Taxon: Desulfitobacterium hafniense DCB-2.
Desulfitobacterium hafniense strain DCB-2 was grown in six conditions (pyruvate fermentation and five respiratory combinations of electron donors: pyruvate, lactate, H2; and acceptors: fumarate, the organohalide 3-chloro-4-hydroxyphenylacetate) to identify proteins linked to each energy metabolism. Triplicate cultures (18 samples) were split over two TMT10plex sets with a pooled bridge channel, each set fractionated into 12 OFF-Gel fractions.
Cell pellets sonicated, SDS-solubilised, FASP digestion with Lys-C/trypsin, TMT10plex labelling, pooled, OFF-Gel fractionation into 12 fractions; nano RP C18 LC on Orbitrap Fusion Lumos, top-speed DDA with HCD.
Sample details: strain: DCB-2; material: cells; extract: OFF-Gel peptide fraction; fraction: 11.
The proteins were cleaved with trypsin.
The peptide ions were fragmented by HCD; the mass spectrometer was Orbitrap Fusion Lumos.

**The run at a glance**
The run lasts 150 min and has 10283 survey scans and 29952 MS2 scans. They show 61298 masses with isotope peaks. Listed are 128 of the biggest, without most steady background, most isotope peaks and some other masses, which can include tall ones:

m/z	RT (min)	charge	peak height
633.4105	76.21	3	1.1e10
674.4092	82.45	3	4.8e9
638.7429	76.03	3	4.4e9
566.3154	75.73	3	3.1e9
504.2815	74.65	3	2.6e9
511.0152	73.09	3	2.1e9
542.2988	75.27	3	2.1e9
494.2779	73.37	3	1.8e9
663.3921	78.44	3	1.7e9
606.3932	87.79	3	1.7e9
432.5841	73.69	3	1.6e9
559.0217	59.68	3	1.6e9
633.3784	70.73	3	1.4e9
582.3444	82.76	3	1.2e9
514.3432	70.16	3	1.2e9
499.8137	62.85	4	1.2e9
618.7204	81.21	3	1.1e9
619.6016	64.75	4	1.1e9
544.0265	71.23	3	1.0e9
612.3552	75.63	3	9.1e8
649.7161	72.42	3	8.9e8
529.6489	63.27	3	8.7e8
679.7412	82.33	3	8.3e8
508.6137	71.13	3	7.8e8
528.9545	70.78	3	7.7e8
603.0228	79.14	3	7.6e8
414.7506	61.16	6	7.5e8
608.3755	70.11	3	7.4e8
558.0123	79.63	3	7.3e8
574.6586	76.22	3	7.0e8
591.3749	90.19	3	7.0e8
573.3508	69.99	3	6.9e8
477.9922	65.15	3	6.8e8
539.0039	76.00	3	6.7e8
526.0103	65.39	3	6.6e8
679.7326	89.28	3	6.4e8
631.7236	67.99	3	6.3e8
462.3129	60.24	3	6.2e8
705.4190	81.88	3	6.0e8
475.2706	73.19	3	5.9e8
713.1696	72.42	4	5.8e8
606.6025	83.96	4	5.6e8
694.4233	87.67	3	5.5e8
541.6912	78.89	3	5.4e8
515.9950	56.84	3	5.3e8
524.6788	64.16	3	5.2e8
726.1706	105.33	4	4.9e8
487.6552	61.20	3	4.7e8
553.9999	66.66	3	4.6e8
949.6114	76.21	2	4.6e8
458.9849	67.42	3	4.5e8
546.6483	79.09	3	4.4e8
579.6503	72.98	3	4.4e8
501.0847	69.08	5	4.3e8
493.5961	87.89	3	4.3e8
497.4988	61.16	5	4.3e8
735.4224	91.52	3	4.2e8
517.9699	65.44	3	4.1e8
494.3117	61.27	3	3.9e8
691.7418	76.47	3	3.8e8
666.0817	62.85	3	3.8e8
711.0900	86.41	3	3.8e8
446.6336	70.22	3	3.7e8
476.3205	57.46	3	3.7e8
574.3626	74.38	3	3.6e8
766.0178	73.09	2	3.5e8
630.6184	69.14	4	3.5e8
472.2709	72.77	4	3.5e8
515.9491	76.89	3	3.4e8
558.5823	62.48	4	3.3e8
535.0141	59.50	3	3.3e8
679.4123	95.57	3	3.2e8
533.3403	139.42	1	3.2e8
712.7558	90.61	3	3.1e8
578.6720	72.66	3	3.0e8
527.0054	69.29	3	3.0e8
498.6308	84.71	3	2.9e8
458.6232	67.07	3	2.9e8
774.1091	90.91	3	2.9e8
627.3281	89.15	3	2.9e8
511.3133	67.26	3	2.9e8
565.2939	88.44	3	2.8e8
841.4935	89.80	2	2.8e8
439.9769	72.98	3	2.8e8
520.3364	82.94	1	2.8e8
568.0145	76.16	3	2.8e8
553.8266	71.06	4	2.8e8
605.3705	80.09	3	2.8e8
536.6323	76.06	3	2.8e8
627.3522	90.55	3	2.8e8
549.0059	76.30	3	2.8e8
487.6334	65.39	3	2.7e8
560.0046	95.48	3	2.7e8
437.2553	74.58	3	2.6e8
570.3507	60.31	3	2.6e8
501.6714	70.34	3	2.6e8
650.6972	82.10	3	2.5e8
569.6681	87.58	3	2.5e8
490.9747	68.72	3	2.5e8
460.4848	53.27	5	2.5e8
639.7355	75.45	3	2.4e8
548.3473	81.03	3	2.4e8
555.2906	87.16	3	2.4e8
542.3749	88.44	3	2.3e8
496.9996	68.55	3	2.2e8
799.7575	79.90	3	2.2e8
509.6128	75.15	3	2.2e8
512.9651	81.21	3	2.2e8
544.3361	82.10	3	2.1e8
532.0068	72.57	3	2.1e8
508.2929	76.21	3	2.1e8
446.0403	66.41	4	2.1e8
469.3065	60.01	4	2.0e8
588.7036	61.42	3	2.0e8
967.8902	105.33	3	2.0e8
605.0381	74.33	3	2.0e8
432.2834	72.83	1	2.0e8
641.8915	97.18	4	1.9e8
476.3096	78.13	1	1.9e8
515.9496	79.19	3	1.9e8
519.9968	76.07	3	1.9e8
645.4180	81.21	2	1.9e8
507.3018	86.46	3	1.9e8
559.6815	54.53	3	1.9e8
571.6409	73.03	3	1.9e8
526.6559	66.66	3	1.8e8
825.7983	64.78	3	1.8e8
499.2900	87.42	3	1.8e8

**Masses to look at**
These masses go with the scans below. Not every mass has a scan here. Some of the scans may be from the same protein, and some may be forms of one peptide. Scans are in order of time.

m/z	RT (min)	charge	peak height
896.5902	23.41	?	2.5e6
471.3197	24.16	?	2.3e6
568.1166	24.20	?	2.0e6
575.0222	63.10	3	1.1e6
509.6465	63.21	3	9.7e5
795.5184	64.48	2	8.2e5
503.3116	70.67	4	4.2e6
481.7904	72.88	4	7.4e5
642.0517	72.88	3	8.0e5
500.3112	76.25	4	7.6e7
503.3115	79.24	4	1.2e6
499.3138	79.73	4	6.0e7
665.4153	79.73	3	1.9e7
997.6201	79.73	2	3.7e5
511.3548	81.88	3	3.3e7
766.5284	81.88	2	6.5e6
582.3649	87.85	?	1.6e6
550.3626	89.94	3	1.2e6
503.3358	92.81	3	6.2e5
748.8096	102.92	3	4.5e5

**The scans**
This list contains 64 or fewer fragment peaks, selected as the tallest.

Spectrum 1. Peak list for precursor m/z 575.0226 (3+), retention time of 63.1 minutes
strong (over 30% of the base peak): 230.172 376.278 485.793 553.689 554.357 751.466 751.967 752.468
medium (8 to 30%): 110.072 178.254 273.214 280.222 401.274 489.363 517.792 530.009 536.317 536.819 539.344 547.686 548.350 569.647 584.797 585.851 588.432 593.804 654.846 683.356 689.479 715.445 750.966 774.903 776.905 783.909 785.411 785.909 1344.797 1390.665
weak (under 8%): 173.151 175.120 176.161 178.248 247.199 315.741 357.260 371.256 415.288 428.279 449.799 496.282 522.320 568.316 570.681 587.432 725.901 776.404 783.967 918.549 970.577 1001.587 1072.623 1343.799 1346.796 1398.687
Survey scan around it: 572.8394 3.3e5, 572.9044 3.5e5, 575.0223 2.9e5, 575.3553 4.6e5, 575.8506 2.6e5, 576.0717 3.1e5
Likeliest peptide: (tmt)-K(tmt)AM(ox)NDTVLK(tmt)
How sure: 90%
Source protein: Dihydrodipicolinate synthetase (Dhaf_1978, B8FRA3)
What each peak is: whole tag = 230.17; y1 = 376.28; y2 = 489.36; b5²⁺ = 517.79; precursor-CH4SO³⁺ = 553.69; b6²⁺ = 568.32; b1 = 587.43; y3 = 588.43; y4 = 689.48; y6 = 918.55; b5-CH4SO = 970.58; y7-CH4SO = 1001.59; y8-CH4SO = 1072.62

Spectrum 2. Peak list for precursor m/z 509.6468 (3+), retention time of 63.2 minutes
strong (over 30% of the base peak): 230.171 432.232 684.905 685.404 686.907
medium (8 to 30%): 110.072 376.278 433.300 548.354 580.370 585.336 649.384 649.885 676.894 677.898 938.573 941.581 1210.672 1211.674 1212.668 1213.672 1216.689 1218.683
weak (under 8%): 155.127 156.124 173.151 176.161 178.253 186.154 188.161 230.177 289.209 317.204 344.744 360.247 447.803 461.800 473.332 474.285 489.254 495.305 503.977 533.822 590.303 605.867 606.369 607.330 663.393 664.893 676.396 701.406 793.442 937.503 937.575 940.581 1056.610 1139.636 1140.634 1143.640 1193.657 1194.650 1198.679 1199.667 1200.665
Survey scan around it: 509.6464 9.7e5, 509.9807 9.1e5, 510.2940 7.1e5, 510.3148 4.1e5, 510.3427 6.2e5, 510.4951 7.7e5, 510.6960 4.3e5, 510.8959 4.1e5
Likeliest peptide: (tmt)-SDGTK(tmt)FGK(tmt)
How sure: 99%
Source protein: Tyrosine--tRNA ligase (tyrS, B8G0N6)
What each peak is: whole tag = 230.17; a1 = 289.21; b1 = 317.20; y1 = 376.28; b2 = 432.23; y2 = 433.30; b5²⁺ = 474.29; b3 = 489.25; y6²⁺ = 548.35; y3 = 580.37; b4 = 590.30; y7²⁺ = 605.87; y7²⁺+i = 606.37

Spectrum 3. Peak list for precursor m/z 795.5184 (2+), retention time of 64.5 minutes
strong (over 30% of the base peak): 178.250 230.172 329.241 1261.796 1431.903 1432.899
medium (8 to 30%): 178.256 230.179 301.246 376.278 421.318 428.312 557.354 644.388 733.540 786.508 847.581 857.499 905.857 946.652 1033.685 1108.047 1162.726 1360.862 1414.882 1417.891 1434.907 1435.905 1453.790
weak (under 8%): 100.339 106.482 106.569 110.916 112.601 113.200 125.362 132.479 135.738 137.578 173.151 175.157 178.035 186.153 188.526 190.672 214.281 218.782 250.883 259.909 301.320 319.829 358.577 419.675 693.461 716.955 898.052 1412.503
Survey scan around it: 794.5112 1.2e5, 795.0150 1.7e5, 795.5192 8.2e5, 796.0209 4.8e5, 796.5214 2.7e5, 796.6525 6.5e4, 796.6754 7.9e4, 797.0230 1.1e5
Likeliest peptide: (tmt)-VVESVNK(tmt)K(tmt)
How sure: 99%
Source protein: Transcription antitermination protein NusB (nusB, B8FQ61)
What each peak is: whole tag = 230.17; a1 = 301.25; b1 = 329.24; y1 = 376.28; b2 = 428.31; b3 = 557.35; b4 = 644.39; y2 = 733.54; precursor-H2O²⁺ = 786.51; y3 = 847.58; b6 = 857.50; y4 = 946.65; y5 = 1033.69; y6 = 1162.73; y7 = 1261.80

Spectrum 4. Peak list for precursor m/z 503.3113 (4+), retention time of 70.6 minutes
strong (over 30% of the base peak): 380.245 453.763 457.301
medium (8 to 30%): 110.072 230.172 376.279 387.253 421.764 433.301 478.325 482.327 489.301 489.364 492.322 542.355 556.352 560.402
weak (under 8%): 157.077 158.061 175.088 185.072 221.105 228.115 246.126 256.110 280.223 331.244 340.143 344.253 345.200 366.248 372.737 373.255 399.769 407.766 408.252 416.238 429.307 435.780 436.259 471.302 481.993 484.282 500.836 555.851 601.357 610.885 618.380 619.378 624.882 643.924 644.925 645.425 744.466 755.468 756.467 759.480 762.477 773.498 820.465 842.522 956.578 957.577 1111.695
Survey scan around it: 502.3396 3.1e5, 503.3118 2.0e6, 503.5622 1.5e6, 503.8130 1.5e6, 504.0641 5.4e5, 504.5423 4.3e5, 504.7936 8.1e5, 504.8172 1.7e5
Likeliest peptide: (tmt)-DAK(tmt)PLQHW(ox)ALK(tmt)
How sure: 90%
Source protein: Dihydropteroate synthase DHPS (Dhaf_2792, B8FX97)
What each peak is: Imm-H = 110.07; whole tag = 230.17; b1 = 345.20; y1 = 376.28; b3²⁺ = 387.25; b2 = 416.24; b4²⁺ = 435.78; b8³⁺ = 484.28; y2 = 489.36; b5²⁺ = 492.32; b6²⁺ = 556.35; y3 = 560.40; y8²⁺ = 619.38; b7²⁺ = 624.88; y4-H2O = 744.47; b3-NH3 = 756.47; y4 = 762.48; b3 = 773.50; b6 = 1111.70

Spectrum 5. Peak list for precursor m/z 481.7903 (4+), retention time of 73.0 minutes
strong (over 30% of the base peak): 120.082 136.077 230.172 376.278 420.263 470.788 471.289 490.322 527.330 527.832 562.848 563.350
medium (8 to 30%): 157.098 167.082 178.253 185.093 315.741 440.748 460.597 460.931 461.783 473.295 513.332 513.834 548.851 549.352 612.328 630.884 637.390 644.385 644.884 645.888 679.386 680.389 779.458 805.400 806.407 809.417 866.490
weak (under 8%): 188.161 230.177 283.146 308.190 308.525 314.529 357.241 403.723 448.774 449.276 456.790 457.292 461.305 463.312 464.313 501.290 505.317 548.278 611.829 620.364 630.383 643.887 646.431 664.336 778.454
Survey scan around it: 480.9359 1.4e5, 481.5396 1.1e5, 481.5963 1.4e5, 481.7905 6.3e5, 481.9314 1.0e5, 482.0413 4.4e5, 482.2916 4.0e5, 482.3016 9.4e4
Likeliest peptide: (tmt)-HK(tmt)DTLAYFNK(tmt)
How sure: 99%
Source protein: HEPN domain protein (Dhaf_4163, B8FTS9)
What each peak is: Imm-F = 120.08; Imm-Y = 136.08; whole tag = 230.17; y1 = 376.28; b3²⁺ = 420.26; b4-H2O²⁺ = 461.78; b4²⁺ = 470.79; b4²⁺+i = 471.29; y2-NH3 = 473.30; y2 = 490.32; b5²⁺ = 527.33; b6²⁺ = 562.85; b6²⁺+i = 563.35; y3-NH3 = 620.36; y3 = 637.39; b7²⁺ = 644.39; b7²⁺+i = 644.88; y9²⁺ = 779.46

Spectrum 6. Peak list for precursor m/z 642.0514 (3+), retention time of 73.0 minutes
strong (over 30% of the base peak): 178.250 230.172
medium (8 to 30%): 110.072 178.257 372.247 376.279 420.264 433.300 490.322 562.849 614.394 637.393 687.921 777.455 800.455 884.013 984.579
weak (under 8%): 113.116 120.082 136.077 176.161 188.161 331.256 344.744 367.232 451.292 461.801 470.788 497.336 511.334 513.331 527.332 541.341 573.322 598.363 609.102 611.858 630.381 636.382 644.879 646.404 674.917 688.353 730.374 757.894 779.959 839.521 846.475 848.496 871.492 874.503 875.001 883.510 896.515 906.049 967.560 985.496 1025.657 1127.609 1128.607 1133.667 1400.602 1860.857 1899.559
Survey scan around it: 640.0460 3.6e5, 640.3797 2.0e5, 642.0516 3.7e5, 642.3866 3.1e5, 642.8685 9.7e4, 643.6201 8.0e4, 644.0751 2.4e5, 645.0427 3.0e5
The same neutral mass as scan 5, in a different charge state and at about the same time. Shared peaks include scan 5's b3²⁺, b4²⁺, b5²⁺, b6²⁺, y1, y2 and y3.
Likeliest peptide: (tmt)-HK(tmt)DTLAYFNK(tmt)
How sure: 99%
Source protein: HEPN domain protein (Dhaf_4163, B8FTS9)
What each peak is: Imm-H = 110.07; Imm-F = 120.08; Imm-Y = 136.08; whole tag = 230.17; b1 = 367.23; y1 = 376.28; b3²⁺ = 420.26; b4²⁺ = 470.79; y2 = 490.32; b5²⁺ = 527.33; b6²⁺ = 562.85; precursor-NH3³⁺ = 636.38; y3 = 637.39; y4 = 800.46; b3 = 839.52; y5 = 871.49; y6-NH3 = 967.56; y6 = 984.58

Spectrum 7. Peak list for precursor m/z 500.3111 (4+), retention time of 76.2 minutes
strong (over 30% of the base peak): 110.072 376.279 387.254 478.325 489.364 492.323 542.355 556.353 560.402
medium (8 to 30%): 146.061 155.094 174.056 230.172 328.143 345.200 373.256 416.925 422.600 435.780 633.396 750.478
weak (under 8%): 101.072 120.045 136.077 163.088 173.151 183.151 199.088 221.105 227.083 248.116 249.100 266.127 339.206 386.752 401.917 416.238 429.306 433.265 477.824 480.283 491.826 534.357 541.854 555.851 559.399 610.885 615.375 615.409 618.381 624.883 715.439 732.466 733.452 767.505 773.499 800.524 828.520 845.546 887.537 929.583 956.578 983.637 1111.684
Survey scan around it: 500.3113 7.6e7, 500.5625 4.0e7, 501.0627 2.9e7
Against scan 4, this peptide measures about 12.00 Da lighter. Recurring here: scan 4's b3²⁺, b4²⁺, b5²⁺, b6²⁺, b7²⁺, y1, y2 and y3. Moved by the same mass, divided by the ion's charge: scan 4's b8³⁺ to 480.28, y4 to 750.48.
Likeliest peptide: (tmt)-DAK(tmt)PLQHW(kyn)ALK(tmt)
How sure: 90%
Source protein: Dihydropteroate synthase DHPS (Dhaf_2792, B8FX97)
What each peak is: Imm-Q = 101.07; Imm-H = 110.07; whole tag = 230.17; int. QH = 266.13; int. HW(kyn) = 328.14; y6³⁺ = 339.21; b1 = 345.20; y1 = 376.28; b3²⁺ = 387.25; b2 = 416.24; b7³⁺ = 416.93; int. AK(tmt) = 429.31; b4²⁺ = 435.78; b8³⁺ = 480.28; y2 = 489.36; b5²⁺ = 492.32; b6²⁺ = 556.35; y3 = 560.40; b7²⁺ = 624.88; y4-H2O = 732.47; y4-NH3 = 733.45; y4 = 750.48; b3 = 773.50; y5 = 887.54; b5 = 983.64

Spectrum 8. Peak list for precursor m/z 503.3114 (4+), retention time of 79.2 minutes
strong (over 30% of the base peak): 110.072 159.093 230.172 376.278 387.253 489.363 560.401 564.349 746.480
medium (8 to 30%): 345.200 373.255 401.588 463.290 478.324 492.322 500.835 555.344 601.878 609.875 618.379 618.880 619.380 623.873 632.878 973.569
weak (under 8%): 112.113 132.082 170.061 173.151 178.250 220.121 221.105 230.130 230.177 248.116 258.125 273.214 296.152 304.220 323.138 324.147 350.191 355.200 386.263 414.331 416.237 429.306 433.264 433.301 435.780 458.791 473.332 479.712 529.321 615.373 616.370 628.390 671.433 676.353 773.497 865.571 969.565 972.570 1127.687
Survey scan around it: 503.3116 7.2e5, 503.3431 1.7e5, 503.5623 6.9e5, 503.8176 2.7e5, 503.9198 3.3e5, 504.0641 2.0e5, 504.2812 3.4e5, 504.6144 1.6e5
Likeliest peptide: no reliable match

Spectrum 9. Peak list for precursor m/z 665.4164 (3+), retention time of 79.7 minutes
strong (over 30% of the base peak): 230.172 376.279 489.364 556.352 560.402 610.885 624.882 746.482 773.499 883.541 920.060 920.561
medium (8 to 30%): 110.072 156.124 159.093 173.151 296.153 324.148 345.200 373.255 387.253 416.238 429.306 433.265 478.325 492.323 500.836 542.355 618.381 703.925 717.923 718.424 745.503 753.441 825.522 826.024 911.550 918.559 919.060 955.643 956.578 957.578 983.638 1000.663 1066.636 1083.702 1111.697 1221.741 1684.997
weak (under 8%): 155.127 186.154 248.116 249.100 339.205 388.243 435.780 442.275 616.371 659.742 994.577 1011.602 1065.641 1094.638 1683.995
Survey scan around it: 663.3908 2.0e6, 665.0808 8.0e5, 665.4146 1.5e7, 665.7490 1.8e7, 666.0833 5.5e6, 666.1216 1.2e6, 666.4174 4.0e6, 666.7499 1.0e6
Compared with scan 7, this peptide measures about 3.99 Da lighter. Recurring here: scan 7's b4²⁺, b5, b5²⁺, b6²⁺, b7²⁺, y1, y2 and y3. Shifted by that mass: that scan's y4 to 746.48, y5 to 883.54.
Likeliest peptide: (tmt)-DAK(tmt)PLQHWALK(tmt)
How sure: 99%
Source protein: Dihydropteroate synthase DHPS (Dhaf_2792, B8FX97)
What each peak is: Imm-H = 110.07; Imm-W = 159.09; whole tag = 230.17; int. HW-CO = 296.15; int. HW = 324.15; int. PLQ = 339.21; b1 = 345.20; y1 = 376.28; b3²⁺ = 387.25; a2 = 388.24; b2 = 416.24; int. AK(tmt) = 429.31; b4²⁺ = 435.78; y5²⁺ = 442.28; y2 = 489.36; b5²⁺ = 492.32; b6²⁺ = 556.35; y3 = 560.40; b7-NH3²⁺ = 616.37; b7²⁺ = 624.88; precursor-NH3³⁺ = 659.74; b8²⁺ = 717.92; b8²⁺+i = 718.42; a3 = 745.50; y4 = 746.48; b9²⁺ = 753.44; b3 = 773.50; y10²⁺ = 825.52; y10²⁺+i = 826.02; y5 = 883.54; a5 = 955.64; b5 = 983.64; y6-NH3 = 994.58; y6 = 1011.60; a6 = 1083.70; b6 = 1111.70; y8 = 1221.74

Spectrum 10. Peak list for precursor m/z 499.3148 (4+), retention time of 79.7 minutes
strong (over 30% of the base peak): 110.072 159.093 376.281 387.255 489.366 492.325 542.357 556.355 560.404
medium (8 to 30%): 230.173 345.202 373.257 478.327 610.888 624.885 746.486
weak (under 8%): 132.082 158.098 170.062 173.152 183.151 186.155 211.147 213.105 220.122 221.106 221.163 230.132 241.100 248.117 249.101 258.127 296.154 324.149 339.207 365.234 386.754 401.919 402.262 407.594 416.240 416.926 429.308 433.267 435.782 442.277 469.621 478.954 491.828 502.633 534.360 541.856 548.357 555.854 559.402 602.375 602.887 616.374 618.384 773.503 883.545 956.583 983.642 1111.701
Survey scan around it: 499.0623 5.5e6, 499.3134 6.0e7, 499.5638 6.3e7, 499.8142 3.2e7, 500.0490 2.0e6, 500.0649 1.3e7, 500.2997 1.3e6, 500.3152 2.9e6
The same neutral mass as scan 9, at another charge and at about the same time. Shared peaks include that scan's b6²⁺, b7²⁺, y1, y2, y3, y4, y5 and y5²⁺.
Likeliest peptide: (tmt)-DAK(tmt)PLQHWALK(tmt)
How sure: 99%
Source protein: Dihydropteroate synthase DHPS (Dhaf_2792, B8FX97)
What each peak is: Imm-H = 110.07; Imm-W = 159.09; int. PL-CO = 183.15; int. PL = 211.15; int. WA-CO = 230.13; whole tag = 230.17; int. WA = 258.13; int. HW-CO = 296.15; int. HW = 324.15; int. PLQ = 339.21; b1 = 345.20; y4-NH3²⁺ = 365.23; y1 = 376.28; b3²⁺ = 387.26; b2 = 416.24; b7³⁺ = 416.93; int. AK(tmt) = 429.31; b4²⁺ = 435.78; y5²⁺ = 442.28; b8³⁺ = 478.95; y2 = 489.37; b5²⁺ = 492.33; b9³⁺ = 502.63; b6²⁺ = 556.36; y3 = 560.40; b7-NH3²⁺ = 616.37; b7²⁺ = 624.89; y4 = 746.49; b3 = 773.50; y5 = 883.55; b5 = 983.64; b6 = 1111.70

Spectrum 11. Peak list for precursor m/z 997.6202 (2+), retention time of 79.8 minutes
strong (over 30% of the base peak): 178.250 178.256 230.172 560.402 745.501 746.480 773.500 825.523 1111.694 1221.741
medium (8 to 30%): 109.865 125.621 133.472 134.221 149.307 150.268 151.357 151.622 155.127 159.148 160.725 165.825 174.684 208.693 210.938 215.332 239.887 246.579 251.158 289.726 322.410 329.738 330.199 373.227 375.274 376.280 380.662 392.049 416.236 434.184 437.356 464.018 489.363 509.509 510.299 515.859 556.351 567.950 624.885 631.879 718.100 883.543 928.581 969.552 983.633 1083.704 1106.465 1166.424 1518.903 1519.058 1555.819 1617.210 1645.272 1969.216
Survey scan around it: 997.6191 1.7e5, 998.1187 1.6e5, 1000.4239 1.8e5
The same neutral mass as scan 9, at another charge and at about the same time. Recurring here: that scan's b7²⁺, y1, y2, y3, y4, y5, y8 and y10²⁺.
Likeliest peptide: (tmt)-DAK(tmt)PLQHWALK(tmt)
How sure: 99%
Source protein: Dihydropteroate synthase DHPS (Dhaf_2792, B8FX97)
What each peak is: whole tag = 230.17; y1 = 376.28; b2 = 416.24; y2 = 489.36; b6²⁺ = 556.35; y3 = 560.40; b7²⁺ = 624.89; a3 = 745.50; y4 = 746.48; b3 = 773.50; y10²⁺ = 825.52; y5 = 883.54; b5 = 983.63; a6 = 1083.70; b6 = 1111.69; y8 = 1221.74

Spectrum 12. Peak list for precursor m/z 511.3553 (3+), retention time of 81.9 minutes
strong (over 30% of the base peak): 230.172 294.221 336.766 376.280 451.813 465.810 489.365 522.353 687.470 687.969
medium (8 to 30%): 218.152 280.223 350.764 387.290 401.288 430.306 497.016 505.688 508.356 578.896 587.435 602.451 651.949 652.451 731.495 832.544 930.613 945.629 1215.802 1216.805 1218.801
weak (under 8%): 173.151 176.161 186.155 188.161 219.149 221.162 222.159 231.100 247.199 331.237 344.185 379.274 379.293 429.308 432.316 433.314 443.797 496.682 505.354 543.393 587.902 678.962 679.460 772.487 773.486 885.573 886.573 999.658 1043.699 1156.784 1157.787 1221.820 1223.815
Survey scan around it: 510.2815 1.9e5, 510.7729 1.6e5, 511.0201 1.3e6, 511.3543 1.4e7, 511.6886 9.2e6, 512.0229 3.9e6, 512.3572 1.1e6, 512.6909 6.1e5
Likeliest peptide: (tmt)-K(tmt)ITEIIK(tmt)
How sure: 99%
Source protein: NAD-dependent epimerase/dehydratase (Dhaf_4463, B8FVR4)
What each peak is: whole tag = 230.17; int. TE = 231.10; b1²⁺ = 294.22; int. ITE = 344.19; b2²⁺ = 350.76; y1 = 376.28; b3²⁺ = 401.29; b4²⁺ = 465.81; y2 = 489.37; precursor-H2O³⁺ = 505.35; b5²⁺ = 522.35; b6²⁺ = 578.90; b1 = 587.44; y3 = 602.45; y4 = 731.50; y5 = 832.54; b4 = 930.61; y6 = 945.63; b5 = 1043.70; b6 = 1156.78; b6+i = 1157.79

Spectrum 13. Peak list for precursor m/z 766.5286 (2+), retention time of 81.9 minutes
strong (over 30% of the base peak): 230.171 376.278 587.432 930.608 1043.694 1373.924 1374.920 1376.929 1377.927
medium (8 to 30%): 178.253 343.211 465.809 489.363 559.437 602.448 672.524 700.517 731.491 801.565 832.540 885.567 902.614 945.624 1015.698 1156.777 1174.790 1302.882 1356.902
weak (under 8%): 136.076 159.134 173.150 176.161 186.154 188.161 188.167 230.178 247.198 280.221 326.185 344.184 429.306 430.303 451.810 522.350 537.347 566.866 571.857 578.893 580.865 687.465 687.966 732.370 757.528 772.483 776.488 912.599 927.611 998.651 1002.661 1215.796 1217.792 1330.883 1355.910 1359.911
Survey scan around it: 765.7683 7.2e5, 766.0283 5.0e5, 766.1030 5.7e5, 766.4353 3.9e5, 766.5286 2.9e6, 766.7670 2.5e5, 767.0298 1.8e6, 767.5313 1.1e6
The same neutral mass as scan 12, in a different charge state and at about the same time. Recurring here: that scan's b6, b6²⁺, y1, y2, y3, y4, y5 and y6.
Likeliest peptide: (tmt)-K(tmt)ITEIIK(tmt)
How sure: 99%
Source protein: NAD-dependent epimerase/dehydratase (Dhaf_4463, B8FVR4)
What each peak is: whole tag = 230.17; int. ITE = 344.18; y1 = 376.28; b4²⁺ = 465.81; y2 = 489.36; b5²⁺ = 522.35; a1 = 559.44; b6²⁺ = 578.89; b1 = 587.43; y3 = 602.45; a2 = 672.52; b2 = 700.52; y4 = 731.49; precursor-H2O²⁺ = 757.53; b3 = 801.57; y5 = 832.54; a4 = 902.61; b4-H2O = 912.60; y6-H2O = 927.61; b4 = 930.61; y6 = 945.62; a5 = 1015.70; b5 = 1043.69; b6 = 1156.78

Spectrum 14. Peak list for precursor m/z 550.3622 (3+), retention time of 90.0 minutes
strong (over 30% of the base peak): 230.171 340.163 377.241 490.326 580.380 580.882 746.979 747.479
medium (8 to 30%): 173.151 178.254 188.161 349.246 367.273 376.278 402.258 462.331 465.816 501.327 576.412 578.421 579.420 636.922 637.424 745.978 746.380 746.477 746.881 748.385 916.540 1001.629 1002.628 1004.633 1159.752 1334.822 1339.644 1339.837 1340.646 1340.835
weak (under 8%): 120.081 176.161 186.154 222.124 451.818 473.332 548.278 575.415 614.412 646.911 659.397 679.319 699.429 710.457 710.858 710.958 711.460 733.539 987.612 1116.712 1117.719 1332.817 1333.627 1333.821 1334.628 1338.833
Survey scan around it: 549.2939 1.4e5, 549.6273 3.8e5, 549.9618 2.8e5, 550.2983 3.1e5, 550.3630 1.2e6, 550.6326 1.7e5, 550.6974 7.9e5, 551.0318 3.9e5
Likeliest peptide: (tmt)-FIPTLDK(tmt)K(tmt)
How sure: 90%
Source protein: Cobalt transport protein (Dhaf_3887, B8FSB5)
What each peak is: Imm-F = 120.08; whole tag = 230.17; a1 = 349.25; y2²⁺ = 367.27; y1 = 376.28; b1 = 377.24; a2 = 462.33; b2 = 490.33; y6²⁺ = 580.38; y6²⁺+i = 580.88; y7²⁺ = 636.92; y2 = 733.54; b6 = 916.54; y6 = 1159.75

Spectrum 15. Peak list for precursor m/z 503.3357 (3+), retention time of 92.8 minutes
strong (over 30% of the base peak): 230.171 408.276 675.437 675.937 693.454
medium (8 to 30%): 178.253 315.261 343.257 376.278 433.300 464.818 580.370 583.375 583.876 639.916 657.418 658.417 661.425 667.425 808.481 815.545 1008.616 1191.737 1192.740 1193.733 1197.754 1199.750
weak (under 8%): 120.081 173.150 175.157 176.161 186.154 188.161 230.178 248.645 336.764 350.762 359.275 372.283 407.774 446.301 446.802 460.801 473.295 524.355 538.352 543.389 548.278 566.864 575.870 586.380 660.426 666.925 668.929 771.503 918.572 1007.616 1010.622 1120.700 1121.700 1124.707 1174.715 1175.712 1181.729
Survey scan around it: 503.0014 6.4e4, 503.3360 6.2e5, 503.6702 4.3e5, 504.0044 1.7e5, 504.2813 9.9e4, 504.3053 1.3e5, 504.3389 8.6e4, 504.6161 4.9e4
Likeliest peptide: (tmt)-IK(tmt)DLFGK(tmt)
How sure: 99%
Source protein: TPR repeat-containing protein (Dhaf_4942, B8G0J9)
What each peak is: Imm-F = 120.08; whole tag = 230.17; a1 = 315.26; b1 = 343.26; b2²⁺ = 350.76; y1 = 376.28; b3²⁺ = 408.28; y2 = 433.30; b4²⁺ = 464.82; b5²⁺ = 538.35; b6²⁺ = 566.86; y3 = 580.37; y6²⁺ = 583.38; y6²⁺+i = 583.88; int. K(tmt)DL = 586.38; y4 = 693.45; y5 = 808.48; b3 = 815.55

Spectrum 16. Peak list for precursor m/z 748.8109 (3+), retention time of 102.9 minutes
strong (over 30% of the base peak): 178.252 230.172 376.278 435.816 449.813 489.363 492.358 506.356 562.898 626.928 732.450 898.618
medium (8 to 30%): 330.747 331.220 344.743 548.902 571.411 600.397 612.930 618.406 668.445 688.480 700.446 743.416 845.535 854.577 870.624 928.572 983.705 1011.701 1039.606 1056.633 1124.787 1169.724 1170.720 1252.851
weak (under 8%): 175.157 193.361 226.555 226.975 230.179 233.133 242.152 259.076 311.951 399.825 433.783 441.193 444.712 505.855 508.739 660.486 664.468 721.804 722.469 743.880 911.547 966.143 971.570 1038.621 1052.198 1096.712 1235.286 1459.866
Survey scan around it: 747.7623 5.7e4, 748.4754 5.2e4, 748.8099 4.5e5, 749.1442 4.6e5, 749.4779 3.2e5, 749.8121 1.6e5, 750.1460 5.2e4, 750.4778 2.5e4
Likeliest peptide: (tmt)-TK(tmt)PLIIQM(ox)LNELK(tmt)
How sure: 99%
Source protein: DUF86 domain-containing protein (Dhaf_1804, B8FQF9)
What each peak is: whole tag = 230.17; int. IQ = 242.15; b1 = 331.22; b2²⁺ = 344.74; y1 = 376.28; b4²⁺ = 449.81; y2 = 489.36; b5²⁺ = 506.36; b6²⁺ = 562.90; y3-H2O = 600.40; y3 = 618.41; b7²⁺ = 626.93; a2 = 660.49; b2 = 688.48; b8²⁺ = 700.45; y4 = 732.45; y5 = 845.54; a4 = 870.62; b4 = 898.62; y6-CH4SO = 928.57; a5 = 983.71; b5 = 1011.70; y7-CH4SO = 1056.63; b6 = 1124.79; y8-CH4SO = 1169.72; b7 = 1252.85

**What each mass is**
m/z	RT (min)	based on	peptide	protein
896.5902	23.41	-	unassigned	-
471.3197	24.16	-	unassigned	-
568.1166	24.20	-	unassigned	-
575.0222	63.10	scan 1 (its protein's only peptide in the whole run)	(tmt)-K(tmt)AM(ox)NDTVLK(tmt)	Dihydrodipicolinate synthetase (B8FRA3) (rests on one peptide)
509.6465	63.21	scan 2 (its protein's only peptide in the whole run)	(tmt)-SDGTK(tmt)FGK(tmt)	tyrS (rests on one peptide)
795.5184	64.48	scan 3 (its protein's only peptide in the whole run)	(tmt)-VVESVNK(tmt)K(tmt)	nusB (rests on one peptide)
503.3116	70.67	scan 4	(tmt)-DAK(tmt)PLQHW(ox)ALK(tmt)	Dihydropteroate synthase DHPS (B8FX97)
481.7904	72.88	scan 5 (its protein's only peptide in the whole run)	(tmt)-HK(tmt)DTLAYFNK(tmt)	HEPN domain protein (B8FTS9) (rests on one peptide)
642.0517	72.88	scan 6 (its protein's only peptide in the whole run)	(tmt)-HK(tmt)DTLAYFNK(tmt)	HEPN domain protein (B8FTS9) (rests on one peptide)
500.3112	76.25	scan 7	(tmt)-DAK(tmt)PLQHW(kyn)ALK(tmt)	Dihydropteroate synthase DHPS (B8FX97)
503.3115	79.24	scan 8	unassigned	-
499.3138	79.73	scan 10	(tmt)-DAK(tmt)PLQHWALK(tmt)	Dihydropteroate synthase DHPS (B8FX97)
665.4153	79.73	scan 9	(tmt)-DAK(tmt)PLQHWALK(tmt)	Dihydropteroate synthase DHPS (B8FX97)
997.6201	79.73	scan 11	(tmt)-DAK(tmt)PLQHWALK(tmt)	Dihydropteroate synthase DHPS (B8FX97)
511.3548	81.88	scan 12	(tmt)-K(tmt)ITEIIK(tmt)	NAD-dependent epimerase/dehydratase (B8FVR4)
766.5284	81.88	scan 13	(tmt)-K(tmt)ITEIIK(tmt)	NAD-dependent epimerase/dehydratase (B8FVR4)
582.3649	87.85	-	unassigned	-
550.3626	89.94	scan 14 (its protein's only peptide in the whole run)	(tmt)-FIPTLDK(tmt)K(tmt)	Cobalt transport protein (B8FSB5) (rests on one peptide)
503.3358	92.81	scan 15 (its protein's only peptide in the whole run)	(tmt)-IK(tmt)DLFGK(tmt)	TPR repeat-containing protein (B8G0J9) (rests on one peptide)
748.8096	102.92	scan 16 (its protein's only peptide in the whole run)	(tmt)-TK(tmt)PLIIQM(ox)LNELK(tmt)	DUF86 domain-containing protein (B8FQF9) (rests on one peptide)